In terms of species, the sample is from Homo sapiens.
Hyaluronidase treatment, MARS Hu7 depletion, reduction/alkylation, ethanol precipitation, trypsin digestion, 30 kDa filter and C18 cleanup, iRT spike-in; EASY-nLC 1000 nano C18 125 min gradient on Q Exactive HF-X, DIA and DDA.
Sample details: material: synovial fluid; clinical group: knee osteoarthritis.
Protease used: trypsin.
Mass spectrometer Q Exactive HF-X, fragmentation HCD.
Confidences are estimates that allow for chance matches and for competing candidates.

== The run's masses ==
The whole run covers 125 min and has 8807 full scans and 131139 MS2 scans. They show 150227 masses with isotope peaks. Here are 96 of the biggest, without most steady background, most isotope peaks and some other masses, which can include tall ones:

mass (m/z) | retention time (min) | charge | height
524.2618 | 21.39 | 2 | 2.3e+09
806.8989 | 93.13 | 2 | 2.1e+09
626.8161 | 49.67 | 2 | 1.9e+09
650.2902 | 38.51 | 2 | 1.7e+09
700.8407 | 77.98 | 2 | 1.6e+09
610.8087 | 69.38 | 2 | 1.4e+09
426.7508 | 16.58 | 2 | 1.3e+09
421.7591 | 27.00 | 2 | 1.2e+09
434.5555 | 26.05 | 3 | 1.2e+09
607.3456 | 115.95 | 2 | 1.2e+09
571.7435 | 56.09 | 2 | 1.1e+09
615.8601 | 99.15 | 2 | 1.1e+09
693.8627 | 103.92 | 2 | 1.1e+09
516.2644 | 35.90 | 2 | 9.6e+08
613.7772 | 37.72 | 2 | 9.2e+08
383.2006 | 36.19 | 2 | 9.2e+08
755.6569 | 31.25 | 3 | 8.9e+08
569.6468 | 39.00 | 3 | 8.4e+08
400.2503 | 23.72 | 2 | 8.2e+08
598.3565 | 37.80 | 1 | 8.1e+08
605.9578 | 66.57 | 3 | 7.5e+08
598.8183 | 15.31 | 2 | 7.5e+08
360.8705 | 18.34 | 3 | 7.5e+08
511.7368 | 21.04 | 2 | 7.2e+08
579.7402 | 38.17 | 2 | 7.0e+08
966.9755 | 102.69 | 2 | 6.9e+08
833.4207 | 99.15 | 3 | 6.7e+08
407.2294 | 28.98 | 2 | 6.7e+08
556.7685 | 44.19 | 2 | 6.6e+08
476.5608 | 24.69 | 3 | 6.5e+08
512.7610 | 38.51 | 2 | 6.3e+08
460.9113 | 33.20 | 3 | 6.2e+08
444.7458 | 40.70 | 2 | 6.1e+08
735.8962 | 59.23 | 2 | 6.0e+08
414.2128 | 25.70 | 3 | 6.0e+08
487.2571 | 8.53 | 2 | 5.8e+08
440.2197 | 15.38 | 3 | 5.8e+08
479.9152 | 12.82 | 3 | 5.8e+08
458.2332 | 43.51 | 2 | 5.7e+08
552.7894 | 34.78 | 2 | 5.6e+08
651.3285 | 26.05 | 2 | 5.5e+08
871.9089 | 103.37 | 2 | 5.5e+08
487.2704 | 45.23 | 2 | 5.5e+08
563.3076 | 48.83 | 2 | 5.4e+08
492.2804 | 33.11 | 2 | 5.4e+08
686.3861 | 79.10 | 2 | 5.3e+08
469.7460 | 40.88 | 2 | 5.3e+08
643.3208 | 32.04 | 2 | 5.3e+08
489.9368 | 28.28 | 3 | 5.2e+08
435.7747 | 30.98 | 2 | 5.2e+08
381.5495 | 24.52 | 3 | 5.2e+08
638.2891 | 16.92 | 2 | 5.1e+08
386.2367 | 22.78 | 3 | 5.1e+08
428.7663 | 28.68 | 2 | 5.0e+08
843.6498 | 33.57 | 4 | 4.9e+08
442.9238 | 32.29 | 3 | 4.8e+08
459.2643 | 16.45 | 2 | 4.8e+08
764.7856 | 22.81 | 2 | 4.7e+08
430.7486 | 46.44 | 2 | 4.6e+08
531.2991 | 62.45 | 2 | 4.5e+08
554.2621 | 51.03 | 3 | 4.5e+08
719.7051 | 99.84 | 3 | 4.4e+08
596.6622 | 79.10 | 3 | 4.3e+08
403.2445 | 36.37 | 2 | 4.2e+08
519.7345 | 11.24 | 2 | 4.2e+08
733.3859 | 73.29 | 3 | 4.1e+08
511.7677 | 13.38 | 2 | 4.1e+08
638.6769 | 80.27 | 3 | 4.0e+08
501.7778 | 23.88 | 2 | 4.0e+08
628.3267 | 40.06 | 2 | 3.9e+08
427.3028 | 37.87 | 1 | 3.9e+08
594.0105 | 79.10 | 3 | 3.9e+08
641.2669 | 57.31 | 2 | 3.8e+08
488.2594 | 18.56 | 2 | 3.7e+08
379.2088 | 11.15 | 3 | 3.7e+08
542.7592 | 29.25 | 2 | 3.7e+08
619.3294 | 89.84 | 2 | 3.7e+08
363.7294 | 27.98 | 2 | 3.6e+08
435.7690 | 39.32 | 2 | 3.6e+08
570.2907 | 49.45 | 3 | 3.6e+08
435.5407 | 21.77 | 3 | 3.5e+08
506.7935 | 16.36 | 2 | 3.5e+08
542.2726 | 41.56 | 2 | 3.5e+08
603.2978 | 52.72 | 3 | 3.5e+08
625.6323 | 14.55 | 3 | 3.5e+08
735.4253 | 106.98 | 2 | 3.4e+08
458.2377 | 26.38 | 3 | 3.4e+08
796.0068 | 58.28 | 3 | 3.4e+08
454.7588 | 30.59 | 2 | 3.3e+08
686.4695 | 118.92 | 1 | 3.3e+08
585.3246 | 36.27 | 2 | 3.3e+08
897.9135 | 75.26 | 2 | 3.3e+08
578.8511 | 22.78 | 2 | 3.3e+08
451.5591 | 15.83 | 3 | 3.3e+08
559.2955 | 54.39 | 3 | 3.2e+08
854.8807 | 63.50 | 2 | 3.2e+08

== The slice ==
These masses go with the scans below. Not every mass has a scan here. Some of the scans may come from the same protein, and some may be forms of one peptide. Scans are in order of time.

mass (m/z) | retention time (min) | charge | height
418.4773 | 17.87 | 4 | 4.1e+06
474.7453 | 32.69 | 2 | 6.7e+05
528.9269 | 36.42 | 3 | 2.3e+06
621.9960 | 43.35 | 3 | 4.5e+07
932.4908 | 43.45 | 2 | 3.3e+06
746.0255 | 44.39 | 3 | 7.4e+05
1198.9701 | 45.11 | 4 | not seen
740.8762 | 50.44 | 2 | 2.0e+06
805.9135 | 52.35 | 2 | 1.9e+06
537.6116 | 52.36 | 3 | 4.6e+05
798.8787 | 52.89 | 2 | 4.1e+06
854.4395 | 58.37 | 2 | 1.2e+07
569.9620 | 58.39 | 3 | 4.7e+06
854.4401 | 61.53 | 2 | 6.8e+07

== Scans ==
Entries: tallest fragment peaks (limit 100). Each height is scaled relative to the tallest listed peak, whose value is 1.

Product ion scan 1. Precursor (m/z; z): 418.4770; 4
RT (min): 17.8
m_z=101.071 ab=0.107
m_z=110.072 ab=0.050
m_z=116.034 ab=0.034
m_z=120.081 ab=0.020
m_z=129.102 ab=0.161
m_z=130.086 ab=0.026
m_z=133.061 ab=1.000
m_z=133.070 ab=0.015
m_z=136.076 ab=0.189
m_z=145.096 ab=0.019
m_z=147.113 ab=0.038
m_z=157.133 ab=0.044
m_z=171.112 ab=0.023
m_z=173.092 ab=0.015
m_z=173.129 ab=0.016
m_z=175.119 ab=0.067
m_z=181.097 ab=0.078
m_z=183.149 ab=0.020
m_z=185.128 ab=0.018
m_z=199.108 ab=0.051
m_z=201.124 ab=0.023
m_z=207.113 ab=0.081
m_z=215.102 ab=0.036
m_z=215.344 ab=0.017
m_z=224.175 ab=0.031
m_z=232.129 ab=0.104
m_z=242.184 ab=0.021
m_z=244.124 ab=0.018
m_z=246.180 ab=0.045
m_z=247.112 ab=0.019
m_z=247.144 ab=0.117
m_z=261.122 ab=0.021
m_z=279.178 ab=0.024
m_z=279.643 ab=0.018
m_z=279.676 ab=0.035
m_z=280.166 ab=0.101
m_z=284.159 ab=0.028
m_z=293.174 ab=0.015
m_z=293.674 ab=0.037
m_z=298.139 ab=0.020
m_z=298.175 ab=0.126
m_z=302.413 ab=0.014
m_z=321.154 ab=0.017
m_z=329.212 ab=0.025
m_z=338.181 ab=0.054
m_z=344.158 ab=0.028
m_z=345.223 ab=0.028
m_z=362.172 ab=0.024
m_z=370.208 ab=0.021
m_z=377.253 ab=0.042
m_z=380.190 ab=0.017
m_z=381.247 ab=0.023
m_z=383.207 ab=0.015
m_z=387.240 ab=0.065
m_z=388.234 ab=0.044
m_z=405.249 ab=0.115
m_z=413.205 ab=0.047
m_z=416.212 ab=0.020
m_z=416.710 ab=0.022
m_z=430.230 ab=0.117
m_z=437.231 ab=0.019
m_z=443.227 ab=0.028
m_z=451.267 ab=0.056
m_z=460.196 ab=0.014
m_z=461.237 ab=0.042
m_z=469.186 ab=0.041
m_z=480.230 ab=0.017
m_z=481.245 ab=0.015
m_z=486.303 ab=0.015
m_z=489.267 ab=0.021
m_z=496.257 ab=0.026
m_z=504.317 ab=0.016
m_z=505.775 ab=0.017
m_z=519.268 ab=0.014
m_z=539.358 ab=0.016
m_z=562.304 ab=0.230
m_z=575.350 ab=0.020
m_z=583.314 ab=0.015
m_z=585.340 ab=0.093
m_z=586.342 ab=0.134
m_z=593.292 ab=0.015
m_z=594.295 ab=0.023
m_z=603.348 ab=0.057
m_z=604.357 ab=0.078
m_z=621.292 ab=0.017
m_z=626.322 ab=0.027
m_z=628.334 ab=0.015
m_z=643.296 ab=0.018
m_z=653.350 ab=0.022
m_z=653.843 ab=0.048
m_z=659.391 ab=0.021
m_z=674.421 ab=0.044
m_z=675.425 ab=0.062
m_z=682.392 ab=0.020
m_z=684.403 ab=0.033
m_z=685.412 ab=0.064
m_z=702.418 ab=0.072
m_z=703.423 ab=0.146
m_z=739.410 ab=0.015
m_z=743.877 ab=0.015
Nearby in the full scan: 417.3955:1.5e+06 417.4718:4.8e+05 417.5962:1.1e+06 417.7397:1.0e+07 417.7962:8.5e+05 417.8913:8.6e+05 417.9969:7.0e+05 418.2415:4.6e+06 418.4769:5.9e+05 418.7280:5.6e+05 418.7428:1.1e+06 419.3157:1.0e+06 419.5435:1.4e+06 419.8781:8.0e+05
Candidate sequences: {"LAYQDK[+57.0215]GVLHNEVK": "low", "[+57.0215]-LAYQDKGVLHNEVK": "very low"}
Localization is not certain.
From: Proteoglycan 4 (PRG4, Q92954), if the peptide is right
Fragment assignments (first sequence): 101.071 immonium Q, 110.072 immonium H, 129.102 y1-H2O, 130.086 y1-NH3, 136.076 immonium Y, 147.113 y1, 157.133 a2, 185.128 b2, 246.180 y2, 247.144 y6(3+), 280.166 y7(3+), 370.208 y6(2+), 380.190 b6-NH3(2+), 489.267 y4, 496.257 y12(3+), 583.314 b10-NH3(2+), 626.322 y5, 653.350 y11-H2O(2+), 653.843 y11-NH3(2+), 739.410 y6, 743.877 y12(2+)

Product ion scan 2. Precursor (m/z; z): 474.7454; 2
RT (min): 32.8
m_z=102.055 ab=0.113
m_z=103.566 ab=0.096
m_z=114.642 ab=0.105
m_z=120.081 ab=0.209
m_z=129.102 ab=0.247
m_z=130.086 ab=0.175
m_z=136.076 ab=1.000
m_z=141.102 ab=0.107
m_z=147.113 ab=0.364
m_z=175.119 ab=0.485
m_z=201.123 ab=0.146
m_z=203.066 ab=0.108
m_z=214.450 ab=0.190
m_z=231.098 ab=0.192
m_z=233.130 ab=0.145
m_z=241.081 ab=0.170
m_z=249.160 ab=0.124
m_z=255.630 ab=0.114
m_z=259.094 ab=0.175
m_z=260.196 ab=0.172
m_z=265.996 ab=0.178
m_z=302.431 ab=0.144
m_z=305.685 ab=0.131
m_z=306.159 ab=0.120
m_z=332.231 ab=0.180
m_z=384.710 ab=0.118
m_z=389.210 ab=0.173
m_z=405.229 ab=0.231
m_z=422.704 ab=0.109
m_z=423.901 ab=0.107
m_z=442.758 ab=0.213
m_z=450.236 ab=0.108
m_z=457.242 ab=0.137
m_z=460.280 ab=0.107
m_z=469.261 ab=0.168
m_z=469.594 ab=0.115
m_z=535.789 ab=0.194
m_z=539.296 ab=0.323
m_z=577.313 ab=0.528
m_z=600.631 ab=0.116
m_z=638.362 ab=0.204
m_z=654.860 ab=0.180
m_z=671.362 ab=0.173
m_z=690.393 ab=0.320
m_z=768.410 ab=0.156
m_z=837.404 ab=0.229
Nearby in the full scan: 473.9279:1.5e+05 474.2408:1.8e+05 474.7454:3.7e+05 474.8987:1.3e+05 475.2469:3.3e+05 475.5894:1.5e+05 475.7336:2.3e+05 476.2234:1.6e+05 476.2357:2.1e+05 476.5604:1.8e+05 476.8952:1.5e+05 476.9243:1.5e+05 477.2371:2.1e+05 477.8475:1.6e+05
Candidate sequences: {"EELTAVMR": "medium"}
From: Amine oxidase [copper-containing] 3 (AOC3, Q16853) (or a close relative), if the peptide is right
Fragment assignments: 102.055 a1, 175.119 y1, 231.098 a2, 241.081 b2-H2O, 259.094 b2, 306.159 y2, 405.229 y3, 577.313 y5, 690.393 y6

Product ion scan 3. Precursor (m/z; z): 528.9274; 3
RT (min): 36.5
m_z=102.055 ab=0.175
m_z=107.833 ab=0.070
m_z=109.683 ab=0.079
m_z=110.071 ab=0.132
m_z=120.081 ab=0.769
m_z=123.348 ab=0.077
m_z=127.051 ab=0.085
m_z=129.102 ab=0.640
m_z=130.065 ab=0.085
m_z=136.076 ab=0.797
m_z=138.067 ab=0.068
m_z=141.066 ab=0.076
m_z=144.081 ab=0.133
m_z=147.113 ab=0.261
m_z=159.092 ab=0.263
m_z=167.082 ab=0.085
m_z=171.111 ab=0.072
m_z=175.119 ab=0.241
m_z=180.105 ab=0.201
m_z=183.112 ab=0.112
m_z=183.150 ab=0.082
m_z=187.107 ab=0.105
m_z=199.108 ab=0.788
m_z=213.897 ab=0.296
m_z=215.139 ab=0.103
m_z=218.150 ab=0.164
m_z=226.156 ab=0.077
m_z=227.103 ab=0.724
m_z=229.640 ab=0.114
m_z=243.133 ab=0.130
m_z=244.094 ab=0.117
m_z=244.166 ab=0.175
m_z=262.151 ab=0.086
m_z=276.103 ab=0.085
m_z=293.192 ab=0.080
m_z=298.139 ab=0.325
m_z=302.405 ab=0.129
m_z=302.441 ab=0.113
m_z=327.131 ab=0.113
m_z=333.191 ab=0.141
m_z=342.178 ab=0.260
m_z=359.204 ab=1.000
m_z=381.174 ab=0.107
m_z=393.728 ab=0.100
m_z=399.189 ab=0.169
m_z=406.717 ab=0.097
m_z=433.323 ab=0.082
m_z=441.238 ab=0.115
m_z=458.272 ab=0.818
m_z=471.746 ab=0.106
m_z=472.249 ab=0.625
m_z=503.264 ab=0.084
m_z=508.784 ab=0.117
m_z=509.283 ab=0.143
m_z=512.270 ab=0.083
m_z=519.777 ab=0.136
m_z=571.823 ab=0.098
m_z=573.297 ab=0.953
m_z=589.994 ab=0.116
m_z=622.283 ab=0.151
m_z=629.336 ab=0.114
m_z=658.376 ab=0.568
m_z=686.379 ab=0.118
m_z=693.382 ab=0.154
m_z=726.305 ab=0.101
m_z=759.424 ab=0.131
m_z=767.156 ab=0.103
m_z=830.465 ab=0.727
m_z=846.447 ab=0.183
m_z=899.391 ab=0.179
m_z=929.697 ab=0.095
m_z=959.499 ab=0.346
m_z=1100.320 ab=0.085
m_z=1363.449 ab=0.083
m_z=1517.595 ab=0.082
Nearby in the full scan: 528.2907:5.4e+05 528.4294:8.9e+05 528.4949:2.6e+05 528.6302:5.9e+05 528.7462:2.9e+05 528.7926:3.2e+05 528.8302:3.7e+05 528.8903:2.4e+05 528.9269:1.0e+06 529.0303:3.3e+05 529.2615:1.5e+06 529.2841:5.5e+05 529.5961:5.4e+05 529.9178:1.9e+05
Candidate sequences: {"SKDQYYNIDVPSR": "high"}
From: Proteoglycan 4 (PRG4, Q92954)
Fragment assignments: 136.076 immonium Y, 175.119 y1, 180.105 y3(2+), 199.108 b2-NH3, 229.640 y4(2+), 262.151 y2, 342.178 y3-NH3, 359.204 y3, 399.189 internal DVPS, 458.272 y4, 573.297 y5, 622.283 b5, 686.379 y6, 899.391 b7

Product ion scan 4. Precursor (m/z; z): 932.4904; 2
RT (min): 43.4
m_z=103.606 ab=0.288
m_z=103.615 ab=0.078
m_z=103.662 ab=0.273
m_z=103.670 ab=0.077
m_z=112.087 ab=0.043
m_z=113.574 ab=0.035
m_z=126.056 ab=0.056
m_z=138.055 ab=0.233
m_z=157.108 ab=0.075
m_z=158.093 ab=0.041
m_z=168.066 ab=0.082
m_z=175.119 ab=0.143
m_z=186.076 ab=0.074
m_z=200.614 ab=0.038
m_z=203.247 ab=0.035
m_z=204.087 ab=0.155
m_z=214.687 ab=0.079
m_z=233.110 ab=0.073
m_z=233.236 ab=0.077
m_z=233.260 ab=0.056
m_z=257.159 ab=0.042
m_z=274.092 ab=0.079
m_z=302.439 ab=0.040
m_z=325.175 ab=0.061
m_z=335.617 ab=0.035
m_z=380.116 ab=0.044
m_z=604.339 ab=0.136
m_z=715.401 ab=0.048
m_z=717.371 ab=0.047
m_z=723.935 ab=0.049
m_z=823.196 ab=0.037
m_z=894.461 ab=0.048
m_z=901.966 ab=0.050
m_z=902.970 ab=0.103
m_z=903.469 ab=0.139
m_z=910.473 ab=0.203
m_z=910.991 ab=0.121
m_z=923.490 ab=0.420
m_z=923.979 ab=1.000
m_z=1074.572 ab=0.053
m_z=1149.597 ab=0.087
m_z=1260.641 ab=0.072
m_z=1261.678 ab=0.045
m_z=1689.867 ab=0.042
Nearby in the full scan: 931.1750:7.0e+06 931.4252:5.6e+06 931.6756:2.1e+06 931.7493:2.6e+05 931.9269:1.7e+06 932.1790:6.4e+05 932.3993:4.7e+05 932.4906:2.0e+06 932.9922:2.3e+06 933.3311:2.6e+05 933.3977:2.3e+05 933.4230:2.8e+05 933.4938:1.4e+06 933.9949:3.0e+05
Candidate sequences: {"RPALNYPVYGETTQVR": "fairly high"}
From: Proteoglycan 4 (PRG4, Q92954)
Fragment assignments: 112.087 immonium R-NH3, 157.108 y1-H2O, 158.093 y1-NH3, 175.119 y1, 257.159 y2-NH3, 604.339 y5, 715.401 b6, 923.490 precursor-H2O(2+), 923.979 precursor-NH3(2+), 1074.572 b9, 1149.597 y10, 1260.641 b11, 1689.867 b15

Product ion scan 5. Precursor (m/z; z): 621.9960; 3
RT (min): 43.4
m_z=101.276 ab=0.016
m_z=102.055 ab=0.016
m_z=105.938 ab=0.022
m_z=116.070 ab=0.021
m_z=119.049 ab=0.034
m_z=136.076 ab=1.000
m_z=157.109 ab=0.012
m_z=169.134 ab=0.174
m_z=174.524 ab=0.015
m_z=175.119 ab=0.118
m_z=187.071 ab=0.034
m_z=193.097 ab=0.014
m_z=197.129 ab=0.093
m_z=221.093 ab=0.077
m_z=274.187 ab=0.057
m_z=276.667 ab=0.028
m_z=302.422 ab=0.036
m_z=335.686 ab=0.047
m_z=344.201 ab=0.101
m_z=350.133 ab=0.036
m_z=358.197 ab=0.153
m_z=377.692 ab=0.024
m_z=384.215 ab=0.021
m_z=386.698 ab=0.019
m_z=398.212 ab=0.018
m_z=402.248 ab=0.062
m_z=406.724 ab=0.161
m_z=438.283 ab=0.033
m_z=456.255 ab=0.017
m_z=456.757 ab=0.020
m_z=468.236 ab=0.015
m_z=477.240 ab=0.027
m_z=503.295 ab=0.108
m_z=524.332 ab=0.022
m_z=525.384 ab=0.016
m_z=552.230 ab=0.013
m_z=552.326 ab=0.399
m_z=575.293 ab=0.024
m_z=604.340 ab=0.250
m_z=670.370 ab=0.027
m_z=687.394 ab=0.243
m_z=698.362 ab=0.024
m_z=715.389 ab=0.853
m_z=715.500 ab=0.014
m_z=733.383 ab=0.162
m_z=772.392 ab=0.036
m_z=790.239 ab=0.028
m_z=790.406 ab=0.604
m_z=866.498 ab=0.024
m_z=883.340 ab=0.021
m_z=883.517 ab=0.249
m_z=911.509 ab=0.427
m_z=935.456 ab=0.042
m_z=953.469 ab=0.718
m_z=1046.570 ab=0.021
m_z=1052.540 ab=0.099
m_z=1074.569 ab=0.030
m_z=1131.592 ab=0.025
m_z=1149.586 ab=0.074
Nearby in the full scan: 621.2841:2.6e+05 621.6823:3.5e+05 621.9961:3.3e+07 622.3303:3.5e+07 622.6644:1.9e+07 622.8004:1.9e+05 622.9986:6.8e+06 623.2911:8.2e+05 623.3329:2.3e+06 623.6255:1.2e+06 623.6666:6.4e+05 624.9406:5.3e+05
Same neutral mass as scan 4, at another charge and at about the same time. Recurring here: that scan's b6, b9, y1, y5 and y10.
Candidate sequences: {"RPALNYPVYGETTQVR": "high"}
From: Proteoglycan 4 (PRG4, Q92954)
Fragment assignments: 102.055 immonium E, 136.076 immonium Y, 157.109 y1-H2O, 169.134 internal PV-CO, 175.119 y1, 187.071 internal GE, 193.097 internal YG-CO, 197.129 internal PV, 221.093 internal YG, 274.187 y2, 276.667 b5(2+), 350.133 internal YGE, 358.197 b6(2+), 386.698 y7-H2O(2+), 398.212 b7-NH3(2+), 402.248 y3, 406.724 b7(2+), 438.283 b4, 456.255 b8(2+), 468.236 y8-H2O(2+), 477.240 y8(2+), 503.295 y4, 524.332 a5, 552.326 b5, 575.293 y10(2+), 604.340 y5, 687.394 a6, 698.362 b6-NH3, 715.389 b6, 733.383 y6, 772.392 y7-H2O, 790.406 y7, 883.517 a8, 911.509 b8, 935.456 y8-H2O, 953.469 y8, 1052.540 y9, 1074.569 b9, 1131.592 b10, 1149.586 y10

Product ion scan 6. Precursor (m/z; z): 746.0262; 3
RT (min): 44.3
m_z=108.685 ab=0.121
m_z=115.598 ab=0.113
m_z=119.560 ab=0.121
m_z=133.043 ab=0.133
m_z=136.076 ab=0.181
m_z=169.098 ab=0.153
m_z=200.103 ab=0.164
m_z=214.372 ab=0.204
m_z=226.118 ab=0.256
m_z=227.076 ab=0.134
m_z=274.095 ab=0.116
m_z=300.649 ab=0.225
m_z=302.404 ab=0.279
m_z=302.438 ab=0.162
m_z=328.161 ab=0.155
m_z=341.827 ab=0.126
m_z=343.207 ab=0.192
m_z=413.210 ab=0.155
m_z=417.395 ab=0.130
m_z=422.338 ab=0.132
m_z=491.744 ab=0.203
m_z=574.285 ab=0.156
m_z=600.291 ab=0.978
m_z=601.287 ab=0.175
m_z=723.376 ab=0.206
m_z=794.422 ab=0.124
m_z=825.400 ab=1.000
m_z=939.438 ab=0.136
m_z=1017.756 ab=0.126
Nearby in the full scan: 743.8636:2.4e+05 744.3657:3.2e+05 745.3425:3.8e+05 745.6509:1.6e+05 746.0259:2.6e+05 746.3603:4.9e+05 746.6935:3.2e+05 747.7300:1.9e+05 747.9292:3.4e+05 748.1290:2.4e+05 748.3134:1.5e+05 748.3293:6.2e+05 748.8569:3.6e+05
Candidate sequences: {"AGAQQPAVALETC[+57.0215]NPQPC[+57.0215]PAR": "fairly high"}
From: A disintegrin and metalloproteinase with thrombospondin motifs 13 (ADAMTS13, Q76LX8)
Fragment assignments: 133.043 immonium C(cam), 169.098 internal PA, 200.103 b3, 226.118 internal QP, 300.649 y5(2+), 328.161 b4, 343.207 y3, 413.210 y7(2+), 600.291 y5, 723.376 b8, 794.422 b9, 825.400 y7, 939.438 y8

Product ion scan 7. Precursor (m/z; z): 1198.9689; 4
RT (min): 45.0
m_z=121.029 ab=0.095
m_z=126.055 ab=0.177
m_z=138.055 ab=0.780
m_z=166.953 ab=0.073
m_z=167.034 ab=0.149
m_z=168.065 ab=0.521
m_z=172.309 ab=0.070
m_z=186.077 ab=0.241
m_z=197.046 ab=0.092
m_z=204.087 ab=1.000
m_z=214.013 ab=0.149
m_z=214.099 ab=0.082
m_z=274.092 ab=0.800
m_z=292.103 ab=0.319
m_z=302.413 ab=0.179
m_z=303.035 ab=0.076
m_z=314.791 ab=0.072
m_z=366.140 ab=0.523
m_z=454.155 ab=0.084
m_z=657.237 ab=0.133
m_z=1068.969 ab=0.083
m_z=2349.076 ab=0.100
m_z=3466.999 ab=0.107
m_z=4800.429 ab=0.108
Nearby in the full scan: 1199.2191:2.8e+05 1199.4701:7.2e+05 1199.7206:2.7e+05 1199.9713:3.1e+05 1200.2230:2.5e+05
Candidate sequences: none found

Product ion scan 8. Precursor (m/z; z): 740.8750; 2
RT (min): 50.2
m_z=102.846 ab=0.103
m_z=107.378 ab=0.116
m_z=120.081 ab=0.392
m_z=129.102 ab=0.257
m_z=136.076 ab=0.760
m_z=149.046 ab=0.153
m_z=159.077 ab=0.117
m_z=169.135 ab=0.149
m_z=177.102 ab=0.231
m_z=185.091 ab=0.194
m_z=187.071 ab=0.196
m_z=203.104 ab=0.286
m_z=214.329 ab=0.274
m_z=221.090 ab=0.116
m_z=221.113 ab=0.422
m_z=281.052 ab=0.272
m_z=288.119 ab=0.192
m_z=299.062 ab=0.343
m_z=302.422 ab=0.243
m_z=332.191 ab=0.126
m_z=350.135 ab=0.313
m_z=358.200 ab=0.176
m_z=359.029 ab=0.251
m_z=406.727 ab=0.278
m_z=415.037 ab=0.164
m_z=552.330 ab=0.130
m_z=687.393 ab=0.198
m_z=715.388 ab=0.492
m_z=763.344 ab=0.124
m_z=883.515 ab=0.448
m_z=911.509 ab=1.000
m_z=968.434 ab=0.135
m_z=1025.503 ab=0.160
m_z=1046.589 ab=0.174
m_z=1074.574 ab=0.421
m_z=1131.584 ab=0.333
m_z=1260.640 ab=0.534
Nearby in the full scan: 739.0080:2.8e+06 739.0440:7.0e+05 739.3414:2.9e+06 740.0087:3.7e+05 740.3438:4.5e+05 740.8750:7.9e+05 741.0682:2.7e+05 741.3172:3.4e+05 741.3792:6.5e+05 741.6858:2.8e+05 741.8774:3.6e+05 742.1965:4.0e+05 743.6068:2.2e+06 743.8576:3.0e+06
Compared with scan 5, the neutral mass is about 383.23 Da lighter. The peaks in common include scan 5's b5, b6, b6(2+), b7(2+), b8, b9 and b10. Moved by the same mass: scan 5's y5 to 221.113 (y2 here).
Candidate sequences: {"RPALNYPVYGETT": "high"}
From: Proteoglycan 4 (PRG4, Q92954)
Fragment assignments: 136.076 immonium Y, 159.077 internal GE-CO, 187.071 internal GE, 203.104 y2-H2O, 221.090 internal YG, 221.113 y2, 288.119 internal GET, 350.135 internal YGE, 358.200 b6(2+), 406.727 b7(2+), 552.330 b5, 687.393 a6, 715.388 b6, 883.515 a8, 911.509 b8, 1074.574 b9, 1131.584 b10, 1260.640 b11

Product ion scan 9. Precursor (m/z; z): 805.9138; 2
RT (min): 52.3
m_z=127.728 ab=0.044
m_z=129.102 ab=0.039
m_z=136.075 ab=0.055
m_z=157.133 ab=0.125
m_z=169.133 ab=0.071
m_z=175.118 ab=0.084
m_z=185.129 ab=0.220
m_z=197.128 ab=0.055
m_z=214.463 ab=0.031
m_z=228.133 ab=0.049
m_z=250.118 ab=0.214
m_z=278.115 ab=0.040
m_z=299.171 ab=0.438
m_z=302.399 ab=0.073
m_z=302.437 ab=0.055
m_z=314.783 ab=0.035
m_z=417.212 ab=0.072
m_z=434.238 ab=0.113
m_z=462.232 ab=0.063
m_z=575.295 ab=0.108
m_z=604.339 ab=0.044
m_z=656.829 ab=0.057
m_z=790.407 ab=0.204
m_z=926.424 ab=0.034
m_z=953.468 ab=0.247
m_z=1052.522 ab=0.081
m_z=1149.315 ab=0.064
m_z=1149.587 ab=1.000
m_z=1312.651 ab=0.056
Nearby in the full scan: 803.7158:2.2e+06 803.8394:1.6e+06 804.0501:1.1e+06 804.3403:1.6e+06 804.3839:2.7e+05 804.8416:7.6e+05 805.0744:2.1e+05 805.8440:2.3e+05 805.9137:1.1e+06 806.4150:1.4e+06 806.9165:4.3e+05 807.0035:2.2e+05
Compared with scan 5, this peptide measures about 253.15 Da lighter. Recurring here: that scan's y1, y5, y7, y8, y10 and y10(2+). Moved by the same mass: scan 5's b4 to 185.129 (b2 here), b5 to 299.171 (b3 here), b6 to 462.232 (b4 here).
Candidate sequences: {"ALNYPVYGETTQVR": "high"}
From: Proteoglycan 4 (PRG4, Q92954)
Fragment assignments: 136.075 immonium Y, 157.133 a2, 169.133 internal PV-CO, 175.118 y1, 185.129 b2, 197.128 internal PV, 228.133 internal LN, 250.118 internal NY-CO, 278.115 internal NY, 299.171 b3, 417.212 internal PVYG, 434.238 a4, 462.232 b4, 575.295 y10(2+), 604.339 y5, 656.829 y11(2+), 790.407 y7, 953.468 y8, 1149.587 y10, 1312.651 y11

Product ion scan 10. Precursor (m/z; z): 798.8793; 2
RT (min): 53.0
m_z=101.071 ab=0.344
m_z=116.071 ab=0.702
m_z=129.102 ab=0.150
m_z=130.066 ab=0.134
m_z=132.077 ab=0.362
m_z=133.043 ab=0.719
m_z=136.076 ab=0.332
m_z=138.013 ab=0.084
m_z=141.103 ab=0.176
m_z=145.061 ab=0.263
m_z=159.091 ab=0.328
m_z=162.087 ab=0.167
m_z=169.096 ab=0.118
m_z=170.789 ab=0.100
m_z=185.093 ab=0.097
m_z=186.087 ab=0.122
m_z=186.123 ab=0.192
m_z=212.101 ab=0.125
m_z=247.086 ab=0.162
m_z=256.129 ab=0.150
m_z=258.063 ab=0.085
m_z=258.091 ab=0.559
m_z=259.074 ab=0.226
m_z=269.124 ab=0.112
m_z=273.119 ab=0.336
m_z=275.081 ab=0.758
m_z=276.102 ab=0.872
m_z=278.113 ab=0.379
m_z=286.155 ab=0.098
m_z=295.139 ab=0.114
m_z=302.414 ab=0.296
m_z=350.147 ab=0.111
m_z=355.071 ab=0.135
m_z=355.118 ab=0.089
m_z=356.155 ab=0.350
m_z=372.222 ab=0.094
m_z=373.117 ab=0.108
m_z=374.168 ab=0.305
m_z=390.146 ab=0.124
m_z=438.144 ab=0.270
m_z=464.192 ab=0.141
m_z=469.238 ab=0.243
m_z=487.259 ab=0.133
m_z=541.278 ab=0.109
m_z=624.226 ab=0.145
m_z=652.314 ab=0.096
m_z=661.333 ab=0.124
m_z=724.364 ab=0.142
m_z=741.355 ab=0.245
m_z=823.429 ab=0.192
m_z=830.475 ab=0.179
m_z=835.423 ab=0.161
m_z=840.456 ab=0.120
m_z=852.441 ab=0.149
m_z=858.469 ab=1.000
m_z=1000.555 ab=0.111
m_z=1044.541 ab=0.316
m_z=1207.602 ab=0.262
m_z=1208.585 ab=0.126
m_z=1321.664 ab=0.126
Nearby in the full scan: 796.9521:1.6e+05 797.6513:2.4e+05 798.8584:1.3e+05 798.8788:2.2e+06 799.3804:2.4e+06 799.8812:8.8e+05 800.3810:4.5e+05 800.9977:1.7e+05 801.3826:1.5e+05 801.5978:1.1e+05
Candidate sequences: {"SGQTLSK[+57.0215]VWYNC[+57.0215]P": "medium"}
From: Proteoglycan 4 (PRG4, Q92954), if the peptide is right
Fragment assignments: 101.071 immonium Q, 116.071 y1, 133.043 immonium C(cam), 136.076 immonium Y, 145.061 b2, 159.091 immonium W, 186.087 internal GQ, 247.086 internal NC[+57.0215]-CO, 258.091 y2-H2O, 273.119 b3, 275.081 internal NC[+57.0215], 276.102 y2, 278.113 internal YN, 286.155 internal VW, 356.155 b4-H2O, 372.222 internal SK[+57.0215]V, 373.117 y3-NH3, 374.168 b4, 390.146 y3, 438.144 internal YNC[+57.0215], 464.192 internal WYN, 469.238 b5-H2O, 487.259 b5, 624.226 internal WYNC[+57.0215], 661.333 b11(2+), 741.355 b12(2+), 830.475 a8, 840.456 b8-H2O, 858.469 b8, 1044.541 b9, 1207.602 b10, 1321.664 b11

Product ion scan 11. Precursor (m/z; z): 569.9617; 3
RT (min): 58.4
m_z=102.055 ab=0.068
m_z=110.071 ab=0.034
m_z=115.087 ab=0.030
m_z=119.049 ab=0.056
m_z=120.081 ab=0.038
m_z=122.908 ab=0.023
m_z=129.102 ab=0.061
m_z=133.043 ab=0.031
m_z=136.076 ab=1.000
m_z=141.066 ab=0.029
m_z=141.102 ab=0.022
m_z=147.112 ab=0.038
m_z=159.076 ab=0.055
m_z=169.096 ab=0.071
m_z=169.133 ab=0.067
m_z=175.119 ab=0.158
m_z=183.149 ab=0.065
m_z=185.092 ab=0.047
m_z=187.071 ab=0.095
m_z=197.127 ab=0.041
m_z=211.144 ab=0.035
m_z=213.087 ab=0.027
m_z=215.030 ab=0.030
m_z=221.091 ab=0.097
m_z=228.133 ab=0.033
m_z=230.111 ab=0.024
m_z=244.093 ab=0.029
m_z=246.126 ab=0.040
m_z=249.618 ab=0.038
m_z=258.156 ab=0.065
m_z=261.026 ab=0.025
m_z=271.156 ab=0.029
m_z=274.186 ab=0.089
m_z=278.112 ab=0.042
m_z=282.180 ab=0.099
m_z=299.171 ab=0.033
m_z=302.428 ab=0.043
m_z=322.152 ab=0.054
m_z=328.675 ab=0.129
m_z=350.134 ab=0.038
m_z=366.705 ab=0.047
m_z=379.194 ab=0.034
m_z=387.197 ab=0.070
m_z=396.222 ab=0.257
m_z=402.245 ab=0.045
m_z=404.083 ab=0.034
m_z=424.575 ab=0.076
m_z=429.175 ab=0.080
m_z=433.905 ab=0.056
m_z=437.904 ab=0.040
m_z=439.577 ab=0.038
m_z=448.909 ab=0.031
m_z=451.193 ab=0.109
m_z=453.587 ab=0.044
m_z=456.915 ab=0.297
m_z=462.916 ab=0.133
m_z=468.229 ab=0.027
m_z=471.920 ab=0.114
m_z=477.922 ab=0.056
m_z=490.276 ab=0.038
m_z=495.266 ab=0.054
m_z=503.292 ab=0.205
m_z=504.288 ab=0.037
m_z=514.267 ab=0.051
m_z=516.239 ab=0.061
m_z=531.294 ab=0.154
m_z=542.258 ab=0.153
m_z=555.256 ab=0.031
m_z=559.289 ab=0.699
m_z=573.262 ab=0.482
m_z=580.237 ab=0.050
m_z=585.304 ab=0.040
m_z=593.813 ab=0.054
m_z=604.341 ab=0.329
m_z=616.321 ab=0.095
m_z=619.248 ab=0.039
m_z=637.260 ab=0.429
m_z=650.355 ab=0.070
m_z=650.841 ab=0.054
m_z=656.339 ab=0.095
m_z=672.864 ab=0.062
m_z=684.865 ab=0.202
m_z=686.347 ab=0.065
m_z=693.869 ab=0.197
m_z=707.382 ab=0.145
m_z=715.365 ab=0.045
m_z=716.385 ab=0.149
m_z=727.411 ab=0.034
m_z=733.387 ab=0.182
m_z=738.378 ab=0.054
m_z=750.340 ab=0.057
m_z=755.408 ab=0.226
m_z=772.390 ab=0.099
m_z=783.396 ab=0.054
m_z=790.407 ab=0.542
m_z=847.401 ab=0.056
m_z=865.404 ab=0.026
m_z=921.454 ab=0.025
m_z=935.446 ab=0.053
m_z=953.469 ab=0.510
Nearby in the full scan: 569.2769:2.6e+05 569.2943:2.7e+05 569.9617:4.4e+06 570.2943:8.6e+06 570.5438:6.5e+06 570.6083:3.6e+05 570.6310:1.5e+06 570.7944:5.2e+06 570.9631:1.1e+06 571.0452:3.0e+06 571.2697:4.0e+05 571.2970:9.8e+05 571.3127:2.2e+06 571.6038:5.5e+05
Against scan 9, this peptide measures about 97.05 Da heavier. Recurring here: that scan's y1, y5, y7 and y8. Moved by the same mass: that scan's b2 to 282.180 (b3 here), b3 to 396.222 (b4 here), b4 to 559.289 (b5 here).
Candidate sequences: {"PALNYPVYGETTQVR": "high"}
From: Proteoglycan 4 (PRG4, Q92954)
Fragment assignments: 102.055 immonium E, 136.076 immonium Y, 141.102 a2, 159.076 internal GE-CO, 169.096 b2, 169.133 internal PV-CO, 175.119 y1, 187.071 internal GE, 197.127 internal PV, 221.091 internal YG, 228.133 internal LN, 230.111 internal TQ, 274.186 y2, 278.112 internal NY, 282.180 b3, 299.171 internal ALN, 350.134 internal YGE, 379.194 b4-NH3, 387.197 y7-NH3(2+), 396.222 b4, 402.245 y3, 468.229 y8-H2O(2+), 503.292 y4, 531.294 a5, 542.258 b5-NH3, 559.289 b5, 604.341 y5, 656.339 b6, 715.365 y6-H2O, 727.411 a7, 733.387 y6, 738.378 b7-NH3, 755.408 b7, 772.390 y7-H2O, 790.407 y7, 935.446 y8-H2O, 953.469 y8

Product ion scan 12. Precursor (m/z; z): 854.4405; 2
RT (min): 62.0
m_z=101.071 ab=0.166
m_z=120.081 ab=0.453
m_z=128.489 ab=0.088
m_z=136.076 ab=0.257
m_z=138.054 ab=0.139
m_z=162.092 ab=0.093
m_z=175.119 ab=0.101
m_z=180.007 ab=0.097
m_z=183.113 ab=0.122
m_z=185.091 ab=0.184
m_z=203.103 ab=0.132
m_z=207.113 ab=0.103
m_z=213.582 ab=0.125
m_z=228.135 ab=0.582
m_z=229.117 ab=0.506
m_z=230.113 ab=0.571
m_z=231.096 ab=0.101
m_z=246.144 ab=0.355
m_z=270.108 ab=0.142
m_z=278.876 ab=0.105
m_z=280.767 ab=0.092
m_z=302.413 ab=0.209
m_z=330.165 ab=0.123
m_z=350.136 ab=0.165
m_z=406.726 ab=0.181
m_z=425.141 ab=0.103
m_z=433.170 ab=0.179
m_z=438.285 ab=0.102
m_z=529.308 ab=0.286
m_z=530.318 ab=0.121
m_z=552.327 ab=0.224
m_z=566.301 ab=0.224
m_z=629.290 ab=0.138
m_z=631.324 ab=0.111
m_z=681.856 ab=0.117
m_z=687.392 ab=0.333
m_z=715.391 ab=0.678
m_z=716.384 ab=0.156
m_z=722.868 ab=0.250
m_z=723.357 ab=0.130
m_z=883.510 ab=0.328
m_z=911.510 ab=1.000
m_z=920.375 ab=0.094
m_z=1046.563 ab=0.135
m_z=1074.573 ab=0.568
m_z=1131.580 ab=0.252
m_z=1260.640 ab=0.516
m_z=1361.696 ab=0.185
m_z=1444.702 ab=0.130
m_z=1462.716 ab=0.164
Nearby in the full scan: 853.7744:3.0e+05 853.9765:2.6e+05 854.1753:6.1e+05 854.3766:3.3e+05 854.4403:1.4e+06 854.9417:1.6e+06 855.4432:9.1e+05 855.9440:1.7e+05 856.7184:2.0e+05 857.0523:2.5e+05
Relative to scan 5, the neutral mass is about 156.10 Da lighter. Shared peaks include scan 5's b4, b5, b6, b7(2+), b8, b9 and b10. Moved by the same mass: that scan's y3 to 246.144 (y2 here).
Candidate sequences: {"RPALNYPVYGETTQV": "high"}
From: Proteoglycan 4 (PRG4, Q92954)
Fragment assignments: 101.071 immonium Q, 136.076 immonium Y, 185.091 internal TT-H2O, 203.103 internal TT, 228.135 y2-H2O, 229.117 y2-NH3, 230.113 internal TQ, 231.096 internal ET, 246.144 y2, 330.165 y3-NH3, 350.136 internal YGE, 406.726 b7(2+), 438.285 b4, 552.327 b5, 566.301 b10(2+), 687.392 a6, 715.391 b6, 722.868 b13-H2O(2+), 723.357 b13-NH3(2+), 883.510 a8, 911.510 b8, 1074.573 b9, 1131.580 b10, 1260.640 b11, 1361.696 b12, 1462.716 b13

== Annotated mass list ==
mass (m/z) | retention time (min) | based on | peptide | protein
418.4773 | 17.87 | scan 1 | LAYQDK[+57.0215]GVLHNEVK (uncertain) | PRG4, if the peptide is right
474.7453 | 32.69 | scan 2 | EELTAVMR (uncertain) | AOC3 (or a close relative), if the peptide is right
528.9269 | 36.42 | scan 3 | SKDQYYNIDVPSR | PRG4
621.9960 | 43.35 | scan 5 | RPALNYPVYGETTQVR | PRG4
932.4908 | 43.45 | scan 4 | RPALNYPVYGETTQVR | PRG4
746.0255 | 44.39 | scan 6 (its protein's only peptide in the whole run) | AGAQQPAVALETC[+57.0215]NPQPC[+57.0215]PAR | ADAMTS13 (rests on one peptide)
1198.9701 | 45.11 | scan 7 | unknown | -
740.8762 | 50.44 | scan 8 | RPALNYPVYGETT | PRG4
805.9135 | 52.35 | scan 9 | ALNYPVYGETTQVR | PRG4
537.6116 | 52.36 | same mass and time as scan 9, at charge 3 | ALNYPVYGETTQVR | PRG4
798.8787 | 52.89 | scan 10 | SGQTLSK[+57.0215]VWYNC[+57.0215]P (uncertain) | PRG4, if the peptide is right
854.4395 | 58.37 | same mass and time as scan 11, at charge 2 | PALNYPVYGETTQVR | PRG4
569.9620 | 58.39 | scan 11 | PALNYPVYGETTQVR | PRG4
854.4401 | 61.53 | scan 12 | RPALNYPVYGETTQV | PRG4

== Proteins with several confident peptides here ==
- Scans 3, 4, 5, 8, 9, 11 and 12: 6 peptides of Proteoglycan 4 (PRG4, Q92954). These scans cover residues 1285-1300 and 1371-1383 of its 1404 residues. Scans 1 and 10 may belong here too.